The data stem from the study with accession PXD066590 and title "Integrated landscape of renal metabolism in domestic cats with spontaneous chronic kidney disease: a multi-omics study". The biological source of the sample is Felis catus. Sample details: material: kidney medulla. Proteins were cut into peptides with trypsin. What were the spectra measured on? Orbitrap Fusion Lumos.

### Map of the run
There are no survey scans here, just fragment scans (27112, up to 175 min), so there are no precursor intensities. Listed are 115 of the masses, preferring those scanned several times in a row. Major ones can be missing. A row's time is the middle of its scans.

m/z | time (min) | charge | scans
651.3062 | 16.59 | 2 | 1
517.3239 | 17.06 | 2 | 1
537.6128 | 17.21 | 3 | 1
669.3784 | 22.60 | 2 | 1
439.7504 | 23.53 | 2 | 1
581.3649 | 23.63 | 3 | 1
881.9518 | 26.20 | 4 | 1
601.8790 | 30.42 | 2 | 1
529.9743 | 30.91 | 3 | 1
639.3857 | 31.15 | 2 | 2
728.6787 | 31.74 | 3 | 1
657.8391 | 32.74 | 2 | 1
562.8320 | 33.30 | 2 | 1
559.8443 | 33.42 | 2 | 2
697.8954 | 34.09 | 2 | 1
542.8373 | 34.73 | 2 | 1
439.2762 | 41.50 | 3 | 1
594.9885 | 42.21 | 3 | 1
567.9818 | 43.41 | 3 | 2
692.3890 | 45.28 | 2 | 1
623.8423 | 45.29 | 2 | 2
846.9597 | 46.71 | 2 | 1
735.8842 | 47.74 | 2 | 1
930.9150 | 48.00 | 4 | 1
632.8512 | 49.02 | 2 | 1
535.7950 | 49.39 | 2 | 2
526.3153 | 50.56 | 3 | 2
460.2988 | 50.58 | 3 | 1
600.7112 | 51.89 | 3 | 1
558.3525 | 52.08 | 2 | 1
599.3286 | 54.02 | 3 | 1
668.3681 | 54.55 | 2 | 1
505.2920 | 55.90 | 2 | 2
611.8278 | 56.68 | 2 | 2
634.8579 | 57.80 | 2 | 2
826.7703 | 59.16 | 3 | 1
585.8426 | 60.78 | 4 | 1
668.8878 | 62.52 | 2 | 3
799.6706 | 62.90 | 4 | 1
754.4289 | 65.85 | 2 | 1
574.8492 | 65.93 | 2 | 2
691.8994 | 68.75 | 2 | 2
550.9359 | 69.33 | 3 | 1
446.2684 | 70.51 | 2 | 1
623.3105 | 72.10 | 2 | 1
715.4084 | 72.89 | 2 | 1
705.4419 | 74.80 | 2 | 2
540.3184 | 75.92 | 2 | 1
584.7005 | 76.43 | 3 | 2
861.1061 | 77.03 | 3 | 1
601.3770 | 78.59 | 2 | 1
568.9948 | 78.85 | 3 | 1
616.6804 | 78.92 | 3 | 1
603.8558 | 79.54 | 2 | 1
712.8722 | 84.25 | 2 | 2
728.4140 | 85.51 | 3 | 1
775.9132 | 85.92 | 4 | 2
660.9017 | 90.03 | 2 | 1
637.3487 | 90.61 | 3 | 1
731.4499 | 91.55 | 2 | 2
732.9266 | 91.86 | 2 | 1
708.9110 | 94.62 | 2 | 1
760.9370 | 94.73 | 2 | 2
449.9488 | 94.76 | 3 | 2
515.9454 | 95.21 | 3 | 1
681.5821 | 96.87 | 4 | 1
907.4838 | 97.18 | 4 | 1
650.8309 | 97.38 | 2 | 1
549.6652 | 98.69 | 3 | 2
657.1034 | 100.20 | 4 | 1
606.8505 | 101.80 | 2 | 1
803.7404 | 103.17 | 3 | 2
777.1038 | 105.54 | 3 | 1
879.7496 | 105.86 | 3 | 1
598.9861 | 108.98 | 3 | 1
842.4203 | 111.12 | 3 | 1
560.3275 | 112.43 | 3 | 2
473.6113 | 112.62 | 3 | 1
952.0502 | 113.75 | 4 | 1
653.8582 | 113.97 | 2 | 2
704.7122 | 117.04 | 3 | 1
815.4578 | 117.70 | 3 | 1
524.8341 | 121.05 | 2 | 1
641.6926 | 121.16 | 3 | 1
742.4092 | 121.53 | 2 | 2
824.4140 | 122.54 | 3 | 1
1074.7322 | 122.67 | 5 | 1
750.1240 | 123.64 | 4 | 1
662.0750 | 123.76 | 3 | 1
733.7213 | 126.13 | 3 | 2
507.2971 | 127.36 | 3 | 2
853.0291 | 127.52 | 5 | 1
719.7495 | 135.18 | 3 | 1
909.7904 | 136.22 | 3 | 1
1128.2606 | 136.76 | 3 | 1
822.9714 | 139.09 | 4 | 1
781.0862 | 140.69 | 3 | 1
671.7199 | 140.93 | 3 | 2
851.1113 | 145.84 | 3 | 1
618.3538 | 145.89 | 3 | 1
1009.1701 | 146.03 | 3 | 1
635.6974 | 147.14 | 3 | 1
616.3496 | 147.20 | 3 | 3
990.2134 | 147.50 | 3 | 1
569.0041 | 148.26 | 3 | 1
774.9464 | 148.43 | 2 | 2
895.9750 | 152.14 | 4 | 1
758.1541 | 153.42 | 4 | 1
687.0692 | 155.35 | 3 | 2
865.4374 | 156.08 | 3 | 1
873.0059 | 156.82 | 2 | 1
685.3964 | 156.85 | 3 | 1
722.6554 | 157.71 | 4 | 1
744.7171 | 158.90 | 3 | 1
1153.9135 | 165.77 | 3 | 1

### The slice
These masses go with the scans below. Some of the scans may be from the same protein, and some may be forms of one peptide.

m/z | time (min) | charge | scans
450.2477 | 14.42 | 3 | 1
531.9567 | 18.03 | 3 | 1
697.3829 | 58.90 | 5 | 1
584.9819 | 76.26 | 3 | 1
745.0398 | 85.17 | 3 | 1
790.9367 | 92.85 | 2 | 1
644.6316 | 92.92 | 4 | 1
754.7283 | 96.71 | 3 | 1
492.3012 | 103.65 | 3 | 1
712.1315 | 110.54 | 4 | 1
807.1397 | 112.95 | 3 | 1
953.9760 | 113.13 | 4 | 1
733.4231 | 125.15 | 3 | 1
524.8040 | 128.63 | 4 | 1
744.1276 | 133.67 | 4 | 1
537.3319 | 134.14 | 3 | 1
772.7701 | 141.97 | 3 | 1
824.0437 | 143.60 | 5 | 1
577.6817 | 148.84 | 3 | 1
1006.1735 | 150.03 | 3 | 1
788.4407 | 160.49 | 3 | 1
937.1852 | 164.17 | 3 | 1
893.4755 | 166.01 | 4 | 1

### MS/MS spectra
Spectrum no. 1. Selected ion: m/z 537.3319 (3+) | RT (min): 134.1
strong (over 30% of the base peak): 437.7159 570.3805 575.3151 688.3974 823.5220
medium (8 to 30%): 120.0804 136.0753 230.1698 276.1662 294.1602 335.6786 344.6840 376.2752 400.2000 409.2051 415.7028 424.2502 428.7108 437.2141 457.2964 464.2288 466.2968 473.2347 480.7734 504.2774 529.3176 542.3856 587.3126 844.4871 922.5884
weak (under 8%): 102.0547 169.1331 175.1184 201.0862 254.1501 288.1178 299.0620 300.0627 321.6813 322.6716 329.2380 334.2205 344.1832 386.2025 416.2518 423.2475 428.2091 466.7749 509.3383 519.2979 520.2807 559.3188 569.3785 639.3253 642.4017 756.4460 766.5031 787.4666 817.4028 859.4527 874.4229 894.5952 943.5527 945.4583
Peak labels:
* 102.0547 = immonium E
* 175.1184 = y1
* 230.1698 = tag ion
* 254.1501 = internal-PVG
* 276.1662 = y2
* 423.2475 = y13³⁺
* 457.2964 = b3
* 504.2774 = y4
* 542.3856 = a4
* 570.3805 = b4
* 575.3151 = y5
* 688.3974 = y6
* 766.5031 = b6
* 787.4666 = y7
* 823.5220 = b7
* 844.4871 = y8
* 894.5952 = a8
* 922.5884 = b8
* 943.5527 = y9
Shortlist: {"[TMT6plex]-LGGIPVGVIAVETR": 0.99}
Source protein: acetyl-CoA carboxylase (ACACB, A0ABI8AE72)

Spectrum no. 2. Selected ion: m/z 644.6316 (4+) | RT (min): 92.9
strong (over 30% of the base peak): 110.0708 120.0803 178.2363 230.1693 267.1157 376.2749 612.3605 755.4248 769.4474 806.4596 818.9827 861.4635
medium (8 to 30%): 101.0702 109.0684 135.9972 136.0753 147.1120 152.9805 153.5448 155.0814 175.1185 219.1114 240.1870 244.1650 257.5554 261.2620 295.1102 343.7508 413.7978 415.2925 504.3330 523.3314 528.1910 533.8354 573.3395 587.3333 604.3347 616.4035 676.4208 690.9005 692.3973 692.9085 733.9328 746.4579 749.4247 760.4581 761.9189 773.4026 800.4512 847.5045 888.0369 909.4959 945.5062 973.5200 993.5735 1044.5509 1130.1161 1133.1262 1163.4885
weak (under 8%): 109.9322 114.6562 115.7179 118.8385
Peak labels:
* 120.0803 = immonium F
* 175.1185 = y1
* 230.1693 = tag ion
* 343.7508 = b2²⁺
* 415.2925 = y5²⁺
* 523.3314 = y7²⁺
* 533.8354 = b6²⁺
* 690.9005 = y10²⁺
* 692.3973 = b9²⁺
* 755.4248 = y11²⁺
* 861.4635 = y13²⁺
* 909.4959 = b13²⁺
* 945.5062 = y15²⁺
Shortlist: {"[TMT6plex]-VK[TMT6plex]PAPDETSFSEALLK[TMT6plex]R": 0.99}
Source protein: DZF domain-containing protein (ILF2, A0ABI7WRK6)

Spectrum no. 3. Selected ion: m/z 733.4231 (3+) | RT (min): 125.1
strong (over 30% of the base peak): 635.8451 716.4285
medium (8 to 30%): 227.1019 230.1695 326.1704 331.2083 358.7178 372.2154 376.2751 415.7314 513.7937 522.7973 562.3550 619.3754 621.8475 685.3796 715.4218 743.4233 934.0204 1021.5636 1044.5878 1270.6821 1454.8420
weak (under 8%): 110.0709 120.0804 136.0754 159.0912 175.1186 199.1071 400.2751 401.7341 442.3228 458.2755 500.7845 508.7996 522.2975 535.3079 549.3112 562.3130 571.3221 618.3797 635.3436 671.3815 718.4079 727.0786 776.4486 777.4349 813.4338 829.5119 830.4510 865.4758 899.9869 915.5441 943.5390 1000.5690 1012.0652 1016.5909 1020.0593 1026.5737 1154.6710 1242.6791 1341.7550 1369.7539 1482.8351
Peak labels:
* 159.0912 = immonium W
* 199.1071 = internal-TP
* 227.1019 = internal-PE
* 230.1695 = tag ion
* 326.1704 = internal-PEV
* 358.7178 = y4²⁺
* 372.2154 = b4²⁺
* 376.2751 = y1
* 415.7314 = b5²⁺
* 513.7937 = b7-H2O²⁺
* 522.7973 = b7²⁺
* 562.3130 = b8-H2O²⁺
* 562.3550 = y2
* 571.3221 = b8²⁺
* 619.3754 = y3
* 635.8451 = b9²⁺
* 685.3796 = b10²⁺
* 716.4285 = y4
* 743.4233 = b4
* 813.4338 = b5-NH3
* 829.5119 = y5
* 830.4510 = b5
* 915.5441 = a6
* 943.5390 = b6
* 1016.5909 = a7
* 1026.5737 = b7-H2O
* 1044.5878 = b7
* 1154.6710 = y8
* 1242.6791 = a9
* 1270.6821 = b9
* 1341.7550 = a10
* 1369.7539 = b10
* 1454.8420 = a11
* 1482.8351 = b11
Shortlist: {"[TMT6plex]-RELDSITPEVLPGWK[TMT6plex]": 0.99}
Source protein: MICOS complex subunit MIC60 (IMMT, A0ABI7VZU1)

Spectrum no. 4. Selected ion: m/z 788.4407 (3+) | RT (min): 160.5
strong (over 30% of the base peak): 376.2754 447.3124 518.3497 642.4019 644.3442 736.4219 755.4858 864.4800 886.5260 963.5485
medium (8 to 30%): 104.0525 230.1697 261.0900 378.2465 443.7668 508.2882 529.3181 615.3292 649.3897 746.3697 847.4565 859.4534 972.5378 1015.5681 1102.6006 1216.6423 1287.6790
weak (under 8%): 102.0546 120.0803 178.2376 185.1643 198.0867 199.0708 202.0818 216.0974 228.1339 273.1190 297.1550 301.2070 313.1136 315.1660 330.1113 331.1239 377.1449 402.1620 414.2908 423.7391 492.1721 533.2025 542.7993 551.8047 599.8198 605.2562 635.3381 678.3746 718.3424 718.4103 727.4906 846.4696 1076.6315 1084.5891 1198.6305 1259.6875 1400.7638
Peak labels:
* 102.0546 = immonium E
* 104.0525 = immonium M
* 198.0867 = internal-QS-H2O
* 202.0818 = internal-SN
* 216.0974 = internal-QS
* 228.1339 = internal-VQ
* 230.1697 = tag ion
* 261.0900 = internal-ME
* 273.1190 = internal-SNA
* 297.1550 = internal-VQS-H2O
* 301.2070 = b1
* 313.1136 = internal-ESN-H2O
* 315.1660 = internal-VQS
* 331.1239 = internal-ESN
* 376.2754 = y1
* 402.1620 = internal-ESNA
* 414.2908 = b2
* 423.7391 = y6-H2O²⁺
* 447.3124 = y2
* 518.3497 = y3
* 529.3181 = b3
* 642.4019 = b4
* 649.3897 = y4
* 718.4103 = y5-H2O
* 727.4906 = a5
* 736.4219 = y5
* 755.4858 = b5
* 846.4696 = y6-H2O
* 847.4565 = y6-NH3
* 864.4800 = y6
* 886.5260 = b6
* 963.5485 = y7
* 1015.5681 = b7
* 1076.6315 = y8
* 1084.5891 = b8-H2O
* 1102.6006 = b8
* 1198.6305 = b9-H2O
* 1216.6423 = b9
* 1259.6875 = a10
* 1287.6790 = b10
* 1400.7638 = b11
Shortlist: {"[TMT6plex]-ALDLLMESNAIVQSMAAK[TMT6plex]": 0.99}
Source protein: Aminotransferase class I/classII large domain-containing protein (GCAT, A0ABI8A3Y7)

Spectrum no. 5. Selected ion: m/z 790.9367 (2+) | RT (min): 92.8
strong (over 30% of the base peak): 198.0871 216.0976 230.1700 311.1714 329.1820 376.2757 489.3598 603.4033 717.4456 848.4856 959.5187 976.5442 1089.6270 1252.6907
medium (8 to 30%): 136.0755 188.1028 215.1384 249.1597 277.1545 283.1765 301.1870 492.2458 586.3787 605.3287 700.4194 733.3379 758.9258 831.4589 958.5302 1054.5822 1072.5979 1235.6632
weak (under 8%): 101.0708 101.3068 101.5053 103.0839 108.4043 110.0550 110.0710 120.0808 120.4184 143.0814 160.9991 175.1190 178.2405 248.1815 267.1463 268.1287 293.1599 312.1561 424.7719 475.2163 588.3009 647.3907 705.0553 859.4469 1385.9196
Peak labels:
* 101.0708 = immonium Q
* 136.0755 = immonium Y
* 188.1028 = a2
* 198.0871 = b2-H2O
* 215.1384 = internal-TL
* 216.0976 = b2
* 230.1700 = tag ion
* 249.1597 = internal-LY-CO
* 277.1545 = internal-LY
* 301.1870 = a3
* 311.1714 = b3-H2O
* 312.1561 = b3-NH3
* 329.1820 = b3
* 376.2757 = y1
* 475.2163 = b4-NH3
* 489.3598 = y2
* 492.2458 = b4
* 586.3787 = y3-NH3
* 588.3009 = b5-NH3
* 603.4033 = y3
* 605.3287 = b5
* 700.4194 = y4-NH3
* 717.4456 = y4
* 831.4589 = y5-NH3
* 848.4856 = y5
* 959.5187 = y6-NH3
* 976.5442 = y6
* 1072.5979 = y7-NH3
* 1089.6270 = y7
* 1235.6632 = y8-NH3
* 1252.6907 = y8
Shortlist: {"NTLYLQMNNLK[TMT6plex]": 0.99}
Source protein: IgH variable region (A0A291NGY5)

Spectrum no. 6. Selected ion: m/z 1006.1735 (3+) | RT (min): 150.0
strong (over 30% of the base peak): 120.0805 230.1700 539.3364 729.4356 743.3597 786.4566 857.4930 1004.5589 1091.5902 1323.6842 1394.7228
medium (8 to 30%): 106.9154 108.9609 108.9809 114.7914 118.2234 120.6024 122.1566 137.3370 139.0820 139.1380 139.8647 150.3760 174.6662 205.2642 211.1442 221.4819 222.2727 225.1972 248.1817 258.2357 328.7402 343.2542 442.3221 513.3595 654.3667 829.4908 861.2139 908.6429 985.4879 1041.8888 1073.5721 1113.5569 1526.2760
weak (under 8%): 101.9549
Peak labels:
* 120.0805 = immonium F
* 211.1442 = internal-PL
* 230.1700 = tag ion
* 343.2542 = b1
* 442.3221 = b2
* 513.3595 = b3
* 729.4356 = b5
* 743.3597 = y6
* 786.4566 = b6
* 857.4930 = b7
* 985.4879 = y8
* 1004.5589 = b8
* 1091.5902 = b9
* 1113.5569 = y9
* 1323.6842 = y11
* 1394.7228 = y12
Shortlist: {"[TMT6plex]-LVATDGAFSMDGDIAPLQEIC[Carbamidomethyl]HLASR": 0.99}
Source protein: Aminotransferase class I/classII large domain-containing protein (GCAT, A0ABI8A3Y7)

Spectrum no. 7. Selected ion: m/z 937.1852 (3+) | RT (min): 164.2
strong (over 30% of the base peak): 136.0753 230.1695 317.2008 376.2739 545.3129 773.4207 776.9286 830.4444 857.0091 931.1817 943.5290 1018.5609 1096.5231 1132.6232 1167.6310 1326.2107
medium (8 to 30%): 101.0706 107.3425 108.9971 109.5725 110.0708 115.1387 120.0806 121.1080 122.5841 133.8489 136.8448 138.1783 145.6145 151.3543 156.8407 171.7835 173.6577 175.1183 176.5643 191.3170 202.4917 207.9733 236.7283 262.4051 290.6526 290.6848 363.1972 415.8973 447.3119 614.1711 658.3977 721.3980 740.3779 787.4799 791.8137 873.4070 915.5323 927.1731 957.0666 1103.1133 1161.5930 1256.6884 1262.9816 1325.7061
Peak labels:
* 101.0706 = immonium Q
* 136.0753 = immonium Y
* 175.1183 = y1
* 230.1695 = tag ion
* 317.2008 = b1
* 363.1972 = y3
* 545.3129 = b3
* 658.3977 = b4
* 773.4207 = b5
* 776.9286 = y11²⁺
* 830.4444 = b6
* 857.0091 = b12²⁺
* 915.5323 = a7
* 943.5290 = b7
* 1018.5609 = y16²⁺
* 1096.5231 = y9
* 1132.6232 = y18²⁺
* 1256.6884 = b10
Shortlist: {"[TMT6plex]-SLDLDGIIAEVK[TMT6plex]AQYEEITSR via the M+1 peak": 0.99}
Source protein: Keratin, type II cytoskeletal 7 (KRT7, A0ABI8AL73) (or a close relative)

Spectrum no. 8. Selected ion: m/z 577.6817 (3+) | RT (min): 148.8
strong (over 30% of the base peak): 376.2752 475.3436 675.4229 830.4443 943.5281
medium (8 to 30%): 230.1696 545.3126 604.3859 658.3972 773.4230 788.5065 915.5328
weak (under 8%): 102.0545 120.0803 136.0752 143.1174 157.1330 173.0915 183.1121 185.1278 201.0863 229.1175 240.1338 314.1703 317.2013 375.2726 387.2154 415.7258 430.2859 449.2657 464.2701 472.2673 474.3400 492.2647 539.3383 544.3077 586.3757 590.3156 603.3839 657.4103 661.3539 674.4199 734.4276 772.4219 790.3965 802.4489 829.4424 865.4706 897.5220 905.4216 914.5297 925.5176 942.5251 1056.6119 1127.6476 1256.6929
Peak labels:
* 102.0545 = immonium E
* 157.1330 = internal-IA-CO
* 173.0915 = internal-AE-CO
* 185.1278 = internal-IA
* 201.0863 = internal-AE
* 229.1175 = internal-LD
* 230.1696 = tag ion
* 314.1703 = internal-IAE
* 317.2013 = b1
* 376.2752 = y1
* 430.2859 = b2
* 475.3436 = y2
* 545.3126 = b3
* 586.3757 = y3-H2O
* 604.3859 = y3
* 657.4103 = y4-H2O
* 658.3972 = b4
* 675.4229 = y4
* 773.4230 = b5
* 788.5065 = y5
* 802.4489 = a6
* 830.4443 = b6
* 915.5328 = a7
* 925.5176 = b7-H2O
* 943.5281 = b7
* 1056.6119 = b8
* 1127.6476 = b9
* 1256.6929 = b10
Shortlist: {"[TMT6plex]-SLDLDGIIAEVK[TMT6plex]": 0.99}
Source protein: Keratin, type II cytoskeletal 7 (KRT7, A0ABI8AL73) (or a close relative)

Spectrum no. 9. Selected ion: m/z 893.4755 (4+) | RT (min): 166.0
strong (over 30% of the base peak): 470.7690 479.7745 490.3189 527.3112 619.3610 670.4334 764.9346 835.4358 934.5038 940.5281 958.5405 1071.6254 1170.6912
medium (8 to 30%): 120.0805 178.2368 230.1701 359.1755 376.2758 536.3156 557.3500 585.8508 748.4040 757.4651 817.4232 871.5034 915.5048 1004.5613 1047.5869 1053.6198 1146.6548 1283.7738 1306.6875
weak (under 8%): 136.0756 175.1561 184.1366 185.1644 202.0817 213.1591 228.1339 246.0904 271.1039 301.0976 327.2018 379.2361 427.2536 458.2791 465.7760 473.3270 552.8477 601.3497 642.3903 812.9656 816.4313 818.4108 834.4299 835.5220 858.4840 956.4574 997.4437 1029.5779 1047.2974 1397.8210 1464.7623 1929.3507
Peak labels:
* 136.0756 = immonium Y
* 185.1644 = internal-VL-CO
* 202.0817 = internal-SN
* 213.1591 = internal-VL
* 228.1339 = internal-IN
* 230.1701 = tag ion
* 246.0904 = internal-NM
* 327.2018 = internal-VIN
* 359.1755 = internal-INM
* 376.2758 = y1
* 458.2791 = b2
* 490.3189 = y2
* 557.3500 = b3
* 601.3497 = y3-H2O
* 619.3610 = y3
* 670.4334 = b4
* 748.4040 = y4
* 757.4651 = b5
* 817.4232 = y5-H2O
* 818.4108 = y5-NH3
* 835.4358 = y5
* 871.5034 = b6
* 934.5038 = y6
* 940.5281 = b7-H2O
* 958.5405 = b7
* 1029.5779 = y7-H2O
* 1047.5869 = y7
* 1053.6198 = b8-H2O
* 1071.6254 = b8
* 1146.6548 = y8
* 1170.6912 = b9
* 1283.7738 = b10
* 1306.6875 = y9
* 1397.8210 = b11
* 1464.7623 = y11
Shortlist: {"[TMT6plex]-LDVLSNSLVINMLQSSYGTC[Carbamidomethyl]VLVSEENK[TMT6plex]": 0.99}
Source protein: Fructose-1,6-bisphosphatase isozyme 2 (FBP2, A0ABI7WG32)

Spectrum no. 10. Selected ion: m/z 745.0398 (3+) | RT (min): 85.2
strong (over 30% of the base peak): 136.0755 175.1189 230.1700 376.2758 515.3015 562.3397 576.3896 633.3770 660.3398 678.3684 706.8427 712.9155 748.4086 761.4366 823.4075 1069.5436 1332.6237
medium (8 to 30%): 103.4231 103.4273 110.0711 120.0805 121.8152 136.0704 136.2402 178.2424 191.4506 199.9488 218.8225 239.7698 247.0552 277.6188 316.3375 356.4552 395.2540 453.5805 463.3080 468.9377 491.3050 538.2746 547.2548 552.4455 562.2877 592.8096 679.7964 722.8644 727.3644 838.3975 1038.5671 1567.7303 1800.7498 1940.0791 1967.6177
Peak labels:
* 136.0755 = immonium Y
* 230.1700 = tag ion
* 376.2758 = y1
* 491.3050 = y2
* 515.3015 = b3
* 562.3397 = y3
* 633.3770 = y4
* 678.3684 = b4
* 761.4366 = y5
* 838.3975 = b5
Shortlist: {"[TMT6plex]-VADYC[Carbamidomethyl]ENNYIQAADK[TMT6plex] via the M+1 peak": 0.99}
Source protein: Abl interactor 1 (ABI1, A0ABI7YS12)

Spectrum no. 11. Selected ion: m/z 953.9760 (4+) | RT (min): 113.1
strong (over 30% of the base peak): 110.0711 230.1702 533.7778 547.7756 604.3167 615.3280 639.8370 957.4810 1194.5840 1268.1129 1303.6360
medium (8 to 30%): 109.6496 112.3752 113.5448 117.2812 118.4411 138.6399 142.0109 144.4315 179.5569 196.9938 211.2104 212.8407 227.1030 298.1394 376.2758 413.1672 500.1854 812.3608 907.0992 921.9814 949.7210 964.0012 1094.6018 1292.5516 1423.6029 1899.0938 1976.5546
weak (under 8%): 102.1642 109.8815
Peak labels:
* 110.0711 = immonium H
* 230.1702 = tag ion
* 376.2758 = y1
* 547.7756 = b10²⁺
* 604.3167 = b11²⁺
* 615.3280 = b5
* 639.8370 = b12²⁺
* 907.0992 = b22³⁺
* 949.7210 = parent-NH3⁴⁺
* 957.4810 = b9
* 964.0012 = y12²⁺
* 1094.6018 = y7
* 1194.5840 = y16²⁺
* 1268.1129 = y17²⁺
* 1303.6360 = y18²⁺
Shortlist: {"[TMT6plex]-AAAGDLGGDHLAFSC[Carbamidomethyl]DVAK[TMT6plex]EC[Carbamidomethyl]DVQNTFEK[TMT6plex]": 0.90}
Source protein: 3-ketoacyl-[acyl-carrier-protein] reductase beta subunit (CBR4, A0ABI7WR61)

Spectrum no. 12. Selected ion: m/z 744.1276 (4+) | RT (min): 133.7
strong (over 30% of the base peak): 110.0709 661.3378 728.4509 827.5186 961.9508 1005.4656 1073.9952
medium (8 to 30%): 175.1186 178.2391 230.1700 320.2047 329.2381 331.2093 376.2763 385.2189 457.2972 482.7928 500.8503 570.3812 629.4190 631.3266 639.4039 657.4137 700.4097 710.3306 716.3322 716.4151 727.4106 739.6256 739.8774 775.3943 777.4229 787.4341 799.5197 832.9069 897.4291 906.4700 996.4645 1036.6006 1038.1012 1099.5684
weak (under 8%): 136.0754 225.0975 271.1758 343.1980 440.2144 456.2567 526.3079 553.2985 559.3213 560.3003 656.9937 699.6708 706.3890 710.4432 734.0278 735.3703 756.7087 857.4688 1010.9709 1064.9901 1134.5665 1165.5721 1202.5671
Peak labels:
* 110.0709 = immonium H
* 175.1186 = y1
* 225.0975 = internal-HS
* 230.1700 = tag ion
* 329.2381 = b1
* 331.2093 = y3
* 385.2189 = internal-IDR
* 457.2972 = b2
* 482.7928 = b7²⁺
* 526.3079 = b8²⁺
* 559.3213 = y5
* 570.3812 = b3
* 629.4190 = a4
* 639.4039 = b4-H2O
* 656.9937 = b15³⁺
* 657.4137 = b4
* 661.3378 = y11²⁺
* 706.3890 = y6
* 710.4432 = b5-H2O
* 716.3322 = y18³⁺
* 728.4509 = b5
* 739.6256 = parent-H2O⁴⁺
* 739.8774 = parent-NH3⁴⁺
* 756.7087 = b18³⁺
* 775.3943 = y13²⁺
* 777.4229 = y7
* 799.5197 = a6
* 827.5186 = b6
* 832.9069 = y14²⁺
* 897.4291 = y15²⁺
* 906.4700 = y8
* 961.9508 = y16²⁺
* 996.4645 = y17-H2O²⁺
* 1005.4656 = y17²⁺
* 1064.9901 = y18-H2O²⁺
* 1073.9952 = y18²⁺
* 1134.5665 = b18²⁺
* 1165.5721 = y10
* 1202.5671 = y21²⁺
Shortlist: {"[TMT6plex]-VQISAVHSEEDIDRC[Carbamidomethyl]VEAFVEVGR": 0.99}
Source protein: Aminotransferase class I/classII large domain-containing protein (GCAT, A0ABI8A3Y7)

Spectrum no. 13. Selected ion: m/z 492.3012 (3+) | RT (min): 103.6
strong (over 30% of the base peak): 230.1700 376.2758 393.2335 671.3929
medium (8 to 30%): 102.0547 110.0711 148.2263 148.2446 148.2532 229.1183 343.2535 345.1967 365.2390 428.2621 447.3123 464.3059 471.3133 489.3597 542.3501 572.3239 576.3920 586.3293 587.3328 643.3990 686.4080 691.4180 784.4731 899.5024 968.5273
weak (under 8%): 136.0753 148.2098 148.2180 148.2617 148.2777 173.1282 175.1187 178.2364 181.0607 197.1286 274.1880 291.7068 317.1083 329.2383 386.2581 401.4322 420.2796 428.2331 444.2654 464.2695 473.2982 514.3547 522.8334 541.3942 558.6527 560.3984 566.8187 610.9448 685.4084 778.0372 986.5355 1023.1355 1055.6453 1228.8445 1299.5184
Peak labels:
* 102.0547 = immonium E
* 229.1183 = internal-ID
* 230.1700 = tag ion
* 343.2535 = b1
* 376.2758 = y1
* 471.3133 = b2
* 489.3597 = y2
* 514.3547 = a3
* 542.3501 = b3
* 566.8187 = y8²⁺
* 576.3920 = y3
* 643.3990 = a4
* 671.3929 = b4
* 691.4180 = y4
* 784.4731 = b5
* 899.5024 = b6
* 968.5273 = b7-H2O
* 986.5355 = b7
Shortlist: {"[TMT6plex]-LQAEIDSIK[TMT6plex]": 0.99}
Source protein: Keratin, type II cytoskeletal 7 (KRT7, A0ABI8AL73) (or a close relative)

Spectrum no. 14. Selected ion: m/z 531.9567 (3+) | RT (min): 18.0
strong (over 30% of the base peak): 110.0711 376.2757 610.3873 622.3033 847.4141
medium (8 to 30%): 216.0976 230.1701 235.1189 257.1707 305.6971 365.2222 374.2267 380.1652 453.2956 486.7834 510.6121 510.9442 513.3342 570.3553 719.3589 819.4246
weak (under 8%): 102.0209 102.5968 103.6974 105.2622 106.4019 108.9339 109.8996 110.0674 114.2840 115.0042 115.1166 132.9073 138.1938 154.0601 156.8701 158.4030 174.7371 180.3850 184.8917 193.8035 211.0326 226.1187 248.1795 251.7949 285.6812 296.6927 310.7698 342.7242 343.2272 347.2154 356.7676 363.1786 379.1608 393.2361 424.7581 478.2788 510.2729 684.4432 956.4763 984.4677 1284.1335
Peak labels:
* 110.0711 = immonium H
* 226.1187 = internal-PQ
* 230.1701 = tag ion
* 235.1189 = internal-HP
* 257.1707 = y2²⁺
* 305.6971 = y3²⁺
* 363.1786 = internal-PQH
* 374.2267 = y4²⁺
* 376.2757 = y1
* 393.2361 = b1
* 486.7834 = y6²⁺
* 513.3342 = y2
* 610.3873 = y3
* 622.3033 = b4
* 719.3589 = b5
* 819.4246 = a6
* 847.4141 = b6
* 956.4763 = a7
* 984.4677 = b7
Shortlist: {"[TMT6plex]-YGGDPQHPHK[TMT6plex]": 0.99}
Source protein: Large ribosomal subunit protein uL30m (RPS3A, A0ABI7W1M3)

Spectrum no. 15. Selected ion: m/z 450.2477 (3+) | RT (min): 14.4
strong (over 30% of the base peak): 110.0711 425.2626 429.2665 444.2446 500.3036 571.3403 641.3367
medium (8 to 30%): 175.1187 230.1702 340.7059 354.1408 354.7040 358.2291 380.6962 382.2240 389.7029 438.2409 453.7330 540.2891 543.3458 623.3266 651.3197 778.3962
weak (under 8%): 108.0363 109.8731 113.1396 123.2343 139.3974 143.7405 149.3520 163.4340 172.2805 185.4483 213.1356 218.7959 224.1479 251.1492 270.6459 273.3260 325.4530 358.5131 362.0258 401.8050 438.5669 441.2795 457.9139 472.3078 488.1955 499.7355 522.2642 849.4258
Peak labels:
* 110.0711 = immonium H
* 175.1187 = y1
* 213.1356 = y3²⁺
* 230.1702 = tag ion
* 251.1492 = internal-HL
* 270.6459 = y4²⁺
* 354.1408 = internal-HTD
* 354.7040 = b5²⁺
* 358.2291 = b1
* 380.6962 = y6-H2O²⁺
* 389.7029 = y6²⁺
* 425.2626 = y3
* 429.2665 = b2
* 444.2446 = parent-H2O³⁺
* 453.7330 = b7-H2O²⁺
* 472.3078 = a3
* 500.3036 = b3
* 522.2642 = b8-H2O²⁺
* 540.2891 = y4
* 543.3458 = a4
* 571.3403 = b4
* 623.3266 = y5-H2O
* 641.3367 = y5
* 778.3962 = y6
* 849.4258 = y7
Shortlist: {"[TMT6plex]-QAAAHTDHLR": 0.99}
Source protein: MICOS complex subunit MIC60 (IMMT, A0ABI7VZU1)

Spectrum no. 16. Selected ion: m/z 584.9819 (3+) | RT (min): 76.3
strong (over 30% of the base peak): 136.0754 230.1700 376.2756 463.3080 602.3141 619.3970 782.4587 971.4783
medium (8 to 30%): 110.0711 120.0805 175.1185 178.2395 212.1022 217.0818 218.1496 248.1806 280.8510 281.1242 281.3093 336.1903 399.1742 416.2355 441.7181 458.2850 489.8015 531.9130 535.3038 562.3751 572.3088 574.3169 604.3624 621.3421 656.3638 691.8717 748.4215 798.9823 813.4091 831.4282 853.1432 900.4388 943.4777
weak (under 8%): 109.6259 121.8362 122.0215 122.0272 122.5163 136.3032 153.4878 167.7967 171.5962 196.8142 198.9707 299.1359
Peak labels:
* 136.0754 = immonium Y
* 212.1022 = internal-PN
* 230.1700 = tag ion
* 281.1242 = internal-PNS-H2O
* 299.1359 = internal-PNS
* 376.2756 = y1
* 416.2355 = b2
* 463.3080 = y2
* 562.3751 = y3
* 574.3169 = a3
* 602.3141 = b3
* 619.3970 = y4
* 782.4587 = y5
* 813.4091 = b5
* 900.4388 = b6
* 943.4777 = a7
* 971.4783 = b7
Shortlist: {"[TMT6plex]-EGWPNSAYGVSK[TMT6plex]": 0.99}
Source protein: Carbonyl reductase (NADPH) (CBR3, A0ABI8AHP1)

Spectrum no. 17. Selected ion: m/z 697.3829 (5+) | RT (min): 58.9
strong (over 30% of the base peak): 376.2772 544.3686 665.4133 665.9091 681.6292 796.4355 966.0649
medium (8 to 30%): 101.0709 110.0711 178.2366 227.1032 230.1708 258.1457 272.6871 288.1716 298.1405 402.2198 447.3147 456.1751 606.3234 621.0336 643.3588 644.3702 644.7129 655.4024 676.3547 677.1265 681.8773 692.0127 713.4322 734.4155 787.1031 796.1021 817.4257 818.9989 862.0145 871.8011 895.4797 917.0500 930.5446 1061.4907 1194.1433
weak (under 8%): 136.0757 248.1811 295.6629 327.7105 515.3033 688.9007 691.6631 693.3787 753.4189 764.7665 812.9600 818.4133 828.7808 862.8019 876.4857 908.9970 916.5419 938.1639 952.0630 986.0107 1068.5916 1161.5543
Peak labels:
* 101.0709 = immonium Q
* 110.0711 = immonium H
* 230.1708 = tag ion
* 272.6871 = y3²⁺
* 298.1405 = internal-PEA
* 376.2772 = y1
* 402.2198 = b2
* 447.3147 = y2
* 456.1751 = internal-PGN[Deamidated]GE
* 515.3033 = b3
* 544.3686 = y3
* 643.3588 = b4
* 655.4024 = y4-NH3
* 713.4322 = b10²⁺
* 796.1021 = b20³⁺
* 862.0145 = b13²⁺
* 930.5446 = b14²⁺
* 966.0649 = b15²⁺
* 1068.5916 = b9
Shortlist: {"[TMT6plex]-GDIQPSAAVK[TMT6plex]PLSHAPGN[Deamidated]GEPEAQQPAK[TMT6plex]": 0.75, "something unlisted": 0.25}
Source protein: Annexin (ANXA13, A0ABI7YC11), if the peptide is right

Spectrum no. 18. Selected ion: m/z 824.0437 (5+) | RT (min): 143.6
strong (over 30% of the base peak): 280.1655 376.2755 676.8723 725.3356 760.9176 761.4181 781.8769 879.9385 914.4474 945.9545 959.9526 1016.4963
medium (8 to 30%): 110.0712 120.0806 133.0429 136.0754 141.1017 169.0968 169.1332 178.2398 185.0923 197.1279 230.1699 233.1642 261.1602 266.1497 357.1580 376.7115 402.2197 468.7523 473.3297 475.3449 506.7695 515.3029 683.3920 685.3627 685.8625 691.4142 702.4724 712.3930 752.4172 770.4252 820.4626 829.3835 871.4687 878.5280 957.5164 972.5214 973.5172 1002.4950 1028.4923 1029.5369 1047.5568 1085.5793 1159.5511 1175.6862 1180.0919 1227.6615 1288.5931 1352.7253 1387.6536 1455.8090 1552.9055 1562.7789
Peak labels:
* 110.0712 = immonium H
* 230.1699 = tag ion
* 266.1497 = internal-PAP
* 376.2755 = y1
* 402.2197 = b2
* 475.3449 = y2
* 515.3029 = b3
* 676.8723 = y10²⁺
* 683.3920 = b5
* 691.4142 = y4
* 712.3930 = y11²⁺
* 752.4172 = b6-H2O
* 760.9176 = y12²⁺
* 761.4181 = y12²⁺ M+1
* 770.4252 = b6
* 820.4626 = y5
* 871.4687 = b7
* 957.5164 = y6
* 972.5214 = b8
* 973.5172 = b8 M+1
* 1029.5369 = b9
* 1085.5793 = y7
Shortlist: {"[TMT6plex]-GDIPASTTGPTAAAQIISAAGDTLSVPAPAVQHEESVK[TMT6plex]": 0.90}
Source protein: MICOS complex subunit MIC60 (IMMT, A0ABI7VZU1)

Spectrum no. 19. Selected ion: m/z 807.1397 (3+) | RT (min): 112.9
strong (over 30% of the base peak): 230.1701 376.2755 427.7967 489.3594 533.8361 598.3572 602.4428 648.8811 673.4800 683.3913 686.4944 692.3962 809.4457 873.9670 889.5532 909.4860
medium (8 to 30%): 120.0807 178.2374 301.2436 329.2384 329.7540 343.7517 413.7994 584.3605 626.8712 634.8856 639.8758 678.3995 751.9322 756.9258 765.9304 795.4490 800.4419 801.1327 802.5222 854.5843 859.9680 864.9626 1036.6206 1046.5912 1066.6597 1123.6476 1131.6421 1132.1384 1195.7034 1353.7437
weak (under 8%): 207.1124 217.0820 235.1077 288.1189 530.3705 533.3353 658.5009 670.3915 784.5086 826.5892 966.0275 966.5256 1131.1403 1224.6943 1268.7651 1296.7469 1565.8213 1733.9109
Relative to scan 2, the neutral mass is about 156.10 Da lighter. The peaks in common include scan 2's b2²⁺, b6²⁺, b9²⁺ and b13²⁺.
Peak labels:
* 120.0807 = immonium F
* 207.1124 = internal-SF-CO
* 217.0820 = internal-SE
* 230.1701 = tag ion
* 235.1077 = internal-SF
* 288.1189 = internal-SEA
* 301.2436 = a1
* 329.2384 = b1
* 343.7517 = b2²⁺
* 376.2755 = y1
* 427.7967 = b4²⁺
* 489.3594 = y2
* 533.8361 = b6²⁺
* 598.3572 = b7²⁺
* 602.4428 = y3
* 639.8758 = b8-H2O²⁺
* 648.8811 = b8²⁺
* 658.5009 = a2
* 673.4800 = y4
* 683.3913 = b9-H2O²⁺
* 686.4944 = b2
* 692.3962 = b9²⁺
* 756.9258 = b10-H2O²⁺
* 765.9304 = b10²⁺
* 784.5086 = y5-H2O
* 800.4419 = b11-H2O²⁺
* 801.1327 = parent-H2O³⁺
* 802.5222 = y5
* 809.4457 = b11²⁺
* 826.5892 = a4
* 854.5843 = b4
* 864.9626 = b12-H2O²⁺
* 873.9670 = b12²⁺
* 889.5532 = y6
* 909.4860 = b13²⁺
* 966.0275 = b14²⁺
* 966.5256 = b14²⁺ M+1
* 1036.6206 = y7
* 1066.6597 = b6
* 1123.6476 = y8
* 1195.7034 = b7
* 1224.6943 = y9
* 1268.7651 = a8
* 1296.7469 = b8
* 1353.7437 = y10
* 1565.8213 = y12
* 1733.9109 = y14
Shortlist: {"[TMT6plex]-VK[TMT6plex]PAPDETSFSEALLK[TMT6plex]": 0.99}
Source protein: DZF domain-containing protein (ILF2, A0ABI7WRK6)

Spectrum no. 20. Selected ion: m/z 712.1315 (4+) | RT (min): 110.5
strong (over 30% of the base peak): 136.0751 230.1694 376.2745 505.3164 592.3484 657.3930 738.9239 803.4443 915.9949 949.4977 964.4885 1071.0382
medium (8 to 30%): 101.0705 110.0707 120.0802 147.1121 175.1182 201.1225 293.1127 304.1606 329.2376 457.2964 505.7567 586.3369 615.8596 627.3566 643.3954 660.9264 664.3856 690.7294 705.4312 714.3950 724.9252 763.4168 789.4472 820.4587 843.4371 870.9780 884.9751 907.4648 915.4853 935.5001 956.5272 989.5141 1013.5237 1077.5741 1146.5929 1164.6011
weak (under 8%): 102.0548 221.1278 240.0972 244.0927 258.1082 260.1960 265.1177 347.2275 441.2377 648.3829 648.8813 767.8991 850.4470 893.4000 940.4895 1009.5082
Peak labels:
* 101.0705 = immonium Q
* 102.0548 = immonium E
* 136.0751 = immonium Y
* 201.1225 = internal-LS
* 230.1694 = tag ion
* 240.0972 = internal-QE-H2O
* 244.0927 = internal-QD
* 258.1082 = internal-QE
* 265.1177 = internal-YE-CO
* 293.1127 = internal-YE
* 329.2376 = b1
* 376.2745 = y1
* 457.2964 = b2
* 505.3164 = y2
* 586.3369 = b3
* 592.3484 = y3
* 648.3829 = b7-H2O²⁺
* 648.8813 = b7-NH3²⁺
* 657.3930 = b7²⁺
* 705.4312 = y4
* 714.3950 = b4
* 738.9239 = b8²⁺
* 803.4443 = b9²⁺
* 820.4587 = y5
* 843.4371 = b5
* 884.9751 = b10²⁺
* 940.4895 = b11-H2O²⁺
* 949.4977 = b11²⁺
* 956.5272 = b6
* 1013.5237 = b12²⁺
* 1071.0382 = b13²⁺
Shortlist: {"[TMT6plex]-VQEQELK[TMT6plex]YEYEQDLSEK[TMT6plex]": 0.99}
Source protein: MICOS complex subunit MIC60 (IMMT, A0ABI7VZU1)

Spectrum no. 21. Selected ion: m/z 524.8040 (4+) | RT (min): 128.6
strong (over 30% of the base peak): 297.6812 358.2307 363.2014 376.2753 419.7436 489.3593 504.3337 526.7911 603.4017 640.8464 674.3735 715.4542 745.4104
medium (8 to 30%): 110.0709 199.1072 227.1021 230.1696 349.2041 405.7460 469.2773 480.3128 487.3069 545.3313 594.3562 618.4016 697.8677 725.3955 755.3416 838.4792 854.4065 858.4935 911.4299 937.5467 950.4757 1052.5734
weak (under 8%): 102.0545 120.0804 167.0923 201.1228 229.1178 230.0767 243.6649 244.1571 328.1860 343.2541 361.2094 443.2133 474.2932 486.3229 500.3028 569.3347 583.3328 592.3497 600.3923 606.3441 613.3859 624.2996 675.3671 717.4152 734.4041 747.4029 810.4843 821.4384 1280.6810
Peak labels:
* 110.0709 = immonium H
* 201.1228 = internal-DL-CO
* 229.1178 = internal-DL
* 230.0767 = internal-DN
* 230.1696 = tag ion
* 244.1571 = y2-NH3²⁺
* 297.6812 = b3²⁺
* 328.1860 = internal-IVD
* 343.2541 = b1
* 363.2014 = b4²⁺
* 376.2753 = y1
* 419.7436 = b5²⁺
* 443.2133 = internal-VDLD
* 469.2773 = b6²⁺
* 480.3128 = b2
* 486.3229 = y2-H2O
* 487.3069 = y2-NH3
* 504.3337 = y2
* 526.7911 = b7²⁺
* 583.3328 = b8²⁺
* 594.3562 = b3
* 603.4017 = y3
* 640.8464 = b9²⁺
* 697.8677 = b10²⁺
* 725.3955 = b4
* 747.4029 = b11²⁺
* 810.4843 = a5
* 838.4792 = b5
* 937.5467 = b6
* 1052.5734 = b7
* 1280.6810 = b9
Shortlist: {"[TMT6plex]-LHNMIVDLDNVVQK[TMT6plex]": 0.99}
Source protein: MICOS complex subunit MIC60 (IMMT, A0ABI7VZU1)

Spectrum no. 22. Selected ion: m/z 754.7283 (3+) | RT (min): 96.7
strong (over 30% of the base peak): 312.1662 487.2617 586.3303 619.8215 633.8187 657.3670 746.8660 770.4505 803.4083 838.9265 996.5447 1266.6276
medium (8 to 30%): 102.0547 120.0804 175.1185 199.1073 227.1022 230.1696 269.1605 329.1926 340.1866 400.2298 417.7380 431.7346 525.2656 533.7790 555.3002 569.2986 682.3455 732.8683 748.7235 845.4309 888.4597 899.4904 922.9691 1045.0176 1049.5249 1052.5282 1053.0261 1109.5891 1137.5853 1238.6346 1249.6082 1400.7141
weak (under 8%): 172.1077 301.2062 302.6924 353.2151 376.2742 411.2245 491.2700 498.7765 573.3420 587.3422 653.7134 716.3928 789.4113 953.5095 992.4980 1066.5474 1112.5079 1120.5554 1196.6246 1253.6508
Peak labels:
* 102.0547 = immonium E
* 120.0804 = immonium F
* 175.1185 = y1
* 199.1073 = internal-EP-CO
* 227.1022 = internal-EP
* 230.1696 = tag ion
* 301.2062 = b1
* 302.6924 = b3²⁺
* 312.1662 = y3-NH3
* 329.1926 = y3
* 340.1866 = internal-PEL
* 400.2298 = y4
* 411.2245 = internal-PELA
* 431.7346 = b5²⁺
* 487.2617 = y5
* 498.7765 = y10²⁺
* 525.2656 = b7-NH3²⁺
* 533.7790 = b7²⁺
* 569.2986 = b8²⁺
* 586.3303 = y6
* 633.8187 = b9²⁺
* 657.3670 = y7
* 682.3455 = b10²⁺
* 716.3928 = b4-NH3
* 746.8660 = b11²⁺
* 748.7235 = parent-H2O³⁺
* 770.4505 = y8
* 803.4083 = b12²⁺
* 838.9265 = b13²⁺
* 845.4309 = b5-NH3
* 888.4597 = b14²⁺
* 899.4904 = y9
* 922.9691 = b15-H2O²⁺
* 992.4980 = b6-NH3
* 996.5447 = y10
* 1049.5249 = b7-NH3
* 1066.5474 = b7
* 1109.5891 = a8
* 1120.5554 = b8-NH3
* 1137.5853 = b8
* 1196.6246 = y12
* 1238.6346 = a9
* 1249.6082 = b9-NH3
* 1253.6508 = y13
* 1266.6276 = b9
* 1400.7141 = y14
Shortlist: {"[TMT6plex]-AFREEFGAEPELAVSAPGR": 0.99}
Source protein: Galactokinase 1 (GALK1, A0ABI8ADP9)

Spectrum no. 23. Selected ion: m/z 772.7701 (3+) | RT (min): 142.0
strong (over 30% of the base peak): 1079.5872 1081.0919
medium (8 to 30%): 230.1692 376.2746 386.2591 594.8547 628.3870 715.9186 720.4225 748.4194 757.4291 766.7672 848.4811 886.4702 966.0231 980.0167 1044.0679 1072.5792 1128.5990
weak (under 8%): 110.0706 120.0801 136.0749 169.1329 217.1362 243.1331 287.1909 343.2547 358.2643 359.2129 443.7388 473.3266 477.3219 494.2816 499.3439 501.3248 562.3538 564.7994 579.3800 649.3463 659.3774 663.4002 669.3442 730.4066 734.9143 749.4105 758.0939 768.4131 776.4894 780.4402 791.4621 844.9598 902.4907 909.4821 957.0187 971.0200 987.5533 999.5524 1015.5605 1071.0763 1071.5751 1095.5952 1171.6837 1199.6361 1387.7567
Peak labels:
* 230.1692 = tag ion
* 243.1331 = internal-LE
* 287.1909 = b1
* 358.2643 = a2
* 376.2746 = y1
* 386.2591 = b2
* 494.2816 = y7-NH3²⁺
* 499.3439 = b3
* 562.3538 = y2
* 594.8547 = y9²⁺
* 628.3870 = b4
* 659.3774 = y10²⁺
* 663.4002 = y3
* 715.9186 = y11²⁺
* 720.4225 = y4
* 734.9143 = b11²⁺
* 757.4291 = b5
* 766.7672 = parent-H2O³⁺
* 780.4402 = y12²⁺
* 791.4621 = y5
* 844.9598 = y13²⁺
* 848.4811 = y6
* 886.4702 = b6
* 909.4821 = y14²⁺
* 957.0187 = y15-H2O²⁺
* 966.0231 = y15²⁺
* 971.0200 = b16²⁺
* 987.5533 = y7-NH3
* 999.5524 = b7
* 1015.5605 = y16²⁺
* 1128.5990 = b8
* 1171.6837 = y9-NH3
* 1199.6361 = b9
Shortlist: {"[TMT6plex]-GVLEEELEAIRGAGTWK[TMT6plex]": 0.99}
Source protein: Aminotransferase class I/classII large domain-containing protein (GCAT, A0ABI8A3Y7)

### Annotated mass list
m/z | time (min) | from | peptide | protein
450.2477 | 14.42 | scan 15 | [TMT6plex]-QAAAHTDHLR | IMMT
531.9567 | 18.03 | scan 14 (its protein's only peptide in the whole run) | [TMT6plex]-YGGDPQHPHK[TMT6plex] | RPS3A (rests on one peptide)
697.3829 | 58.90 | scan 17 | [TMT6plex]-GDIQPSAAVK[TMT6plex]PLSHAPGN[Deamidated]GEPEAQQPAK[TMT6plex] (uncertain) | ANXA13, if the peptide is right
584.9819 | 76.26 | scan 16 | [TMT6plex]-EGWPNSAYGVSK[TMT6plex] | CBR3
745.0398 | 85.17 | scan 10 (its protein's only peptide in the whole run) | [TMT6plex]-VADYC[Carbamidomethyl]ENNYIQAADK[TMT6plex] via the M+1 peak | ABI1 (rests on one peptide)
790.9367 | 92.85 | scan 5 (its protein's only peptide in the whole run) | NTLYLQMNNLK[TMT6plex] | IgH variable region (A0A291NGY5) (rests on one peptide)
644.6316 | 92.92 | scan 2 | [TMT6plex]-VK[TMT6plex]PAPDETSFSEALLK[TMT6plex]R | ILF2
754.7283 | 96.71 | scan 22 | [TMT6plex]-AFREEFGAEPELAVSAPGR | GALK1
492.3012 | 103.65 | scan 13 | [TMT6plex]-LQAEIDSIK[TMT6plex] | KRT7 (or a close relative)
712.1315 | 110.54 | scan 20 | [TMT6plex]-VQEQELK[TMT6plex]YEYEQDLSEK[TMT6plex] | IMMT
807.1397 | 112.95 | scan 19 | [TMT6plex]-VK[TMT6plex]PAPDETSFSEALLK[TMT6plex] | ILF2
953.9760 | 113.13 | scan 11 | [TMT6plex]-AAAGDLGGDHLAFSC[Carbamidomethyl]DVAK[TMT6plex]EC[Carbamidomethyl]DVQNTFEK[TMT6plex] | CBR4
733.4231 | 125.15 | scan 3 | [TMT6plex]-RELDSITPEVLPGWK[TMT6plex] | IMMT
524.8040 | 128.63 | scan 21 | [TMT6plex]-LHNMIVDLDNVVQK[TMT6plex] | IMMT
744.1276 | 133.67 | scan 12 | [TMT6plex]-VQISAVHSEEDIDRC[Carbamidomethyl]VEAFVEVGR | GCAT
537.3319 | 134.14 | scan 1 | [TMT6plex]-LGGIPVGVIAVETR | ACACB
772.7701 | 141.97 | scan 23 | [TMT6plex]-GVLEEELEAIRGAGTWK[TMT6plex] | GCAT
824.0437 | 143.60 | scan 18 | [TMT6plex]-GDIPASTTGPTAAAQIISAAGDTLSVPAPAVQHEESVK[TMT6plex] | IMMT
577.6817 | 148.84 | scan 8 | [TMT6plex]-SLDLDGIIAEVK[TMT6plex] | KRT7 (or a close relative)
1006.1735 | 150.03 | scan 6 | [TMT6plex]-LVATDGAFSMDGDIAPLQEIC[Carbamidomethyl]HLASR | GCAT
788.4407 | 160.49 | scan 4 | [TMT6plex]-ALDLLMESNAIVQSMAAK[TMT6plex] | GCAT
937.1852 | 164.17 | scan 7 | [TMT6plex]-SLDLDGIIAEVK[TMT6plex]AQYEEITSR via the M+1 peak | KRT7 (or a close relative)
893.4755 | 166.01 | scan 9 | [TMT6plex]-LDVLSNSLVINMLQSSYGTC[Carbamidomethyl]VLVSEENK[TMT6plex] | FBP2

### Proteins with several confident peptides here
- Scans 2 and 19: 2 peptides of DZF domain-containing protein (ILF2, A0ABI7WRK6). These scans cover residues 44-60 of its 390 residues.
- Scans 3, 15, 18, 20 and 21: 5 peptides of MICOS complex subunit MIC60 (IMMT, A0ABI7VZU1). These scans cover residues 133-170, 330-343, 370-384, 485-494 and 499-515 of its 757 residues.
- Scans 4, 6, 12 and 23: 4 peptides of Aminotransferase class I/classII large domain-containing protein (GCAT, A0ABI8A3Y7). These scans cover residues 29-45, 198-223, 309-326 and 390-413 of its 419 residues.
- Scans 7, 8 and 13: 3 peptides of Keratin, type II cytoskeletal 7 (KRT7, A0ABI8AL73). These scans cover residues 256-276 and 320-328 of its 470 residues.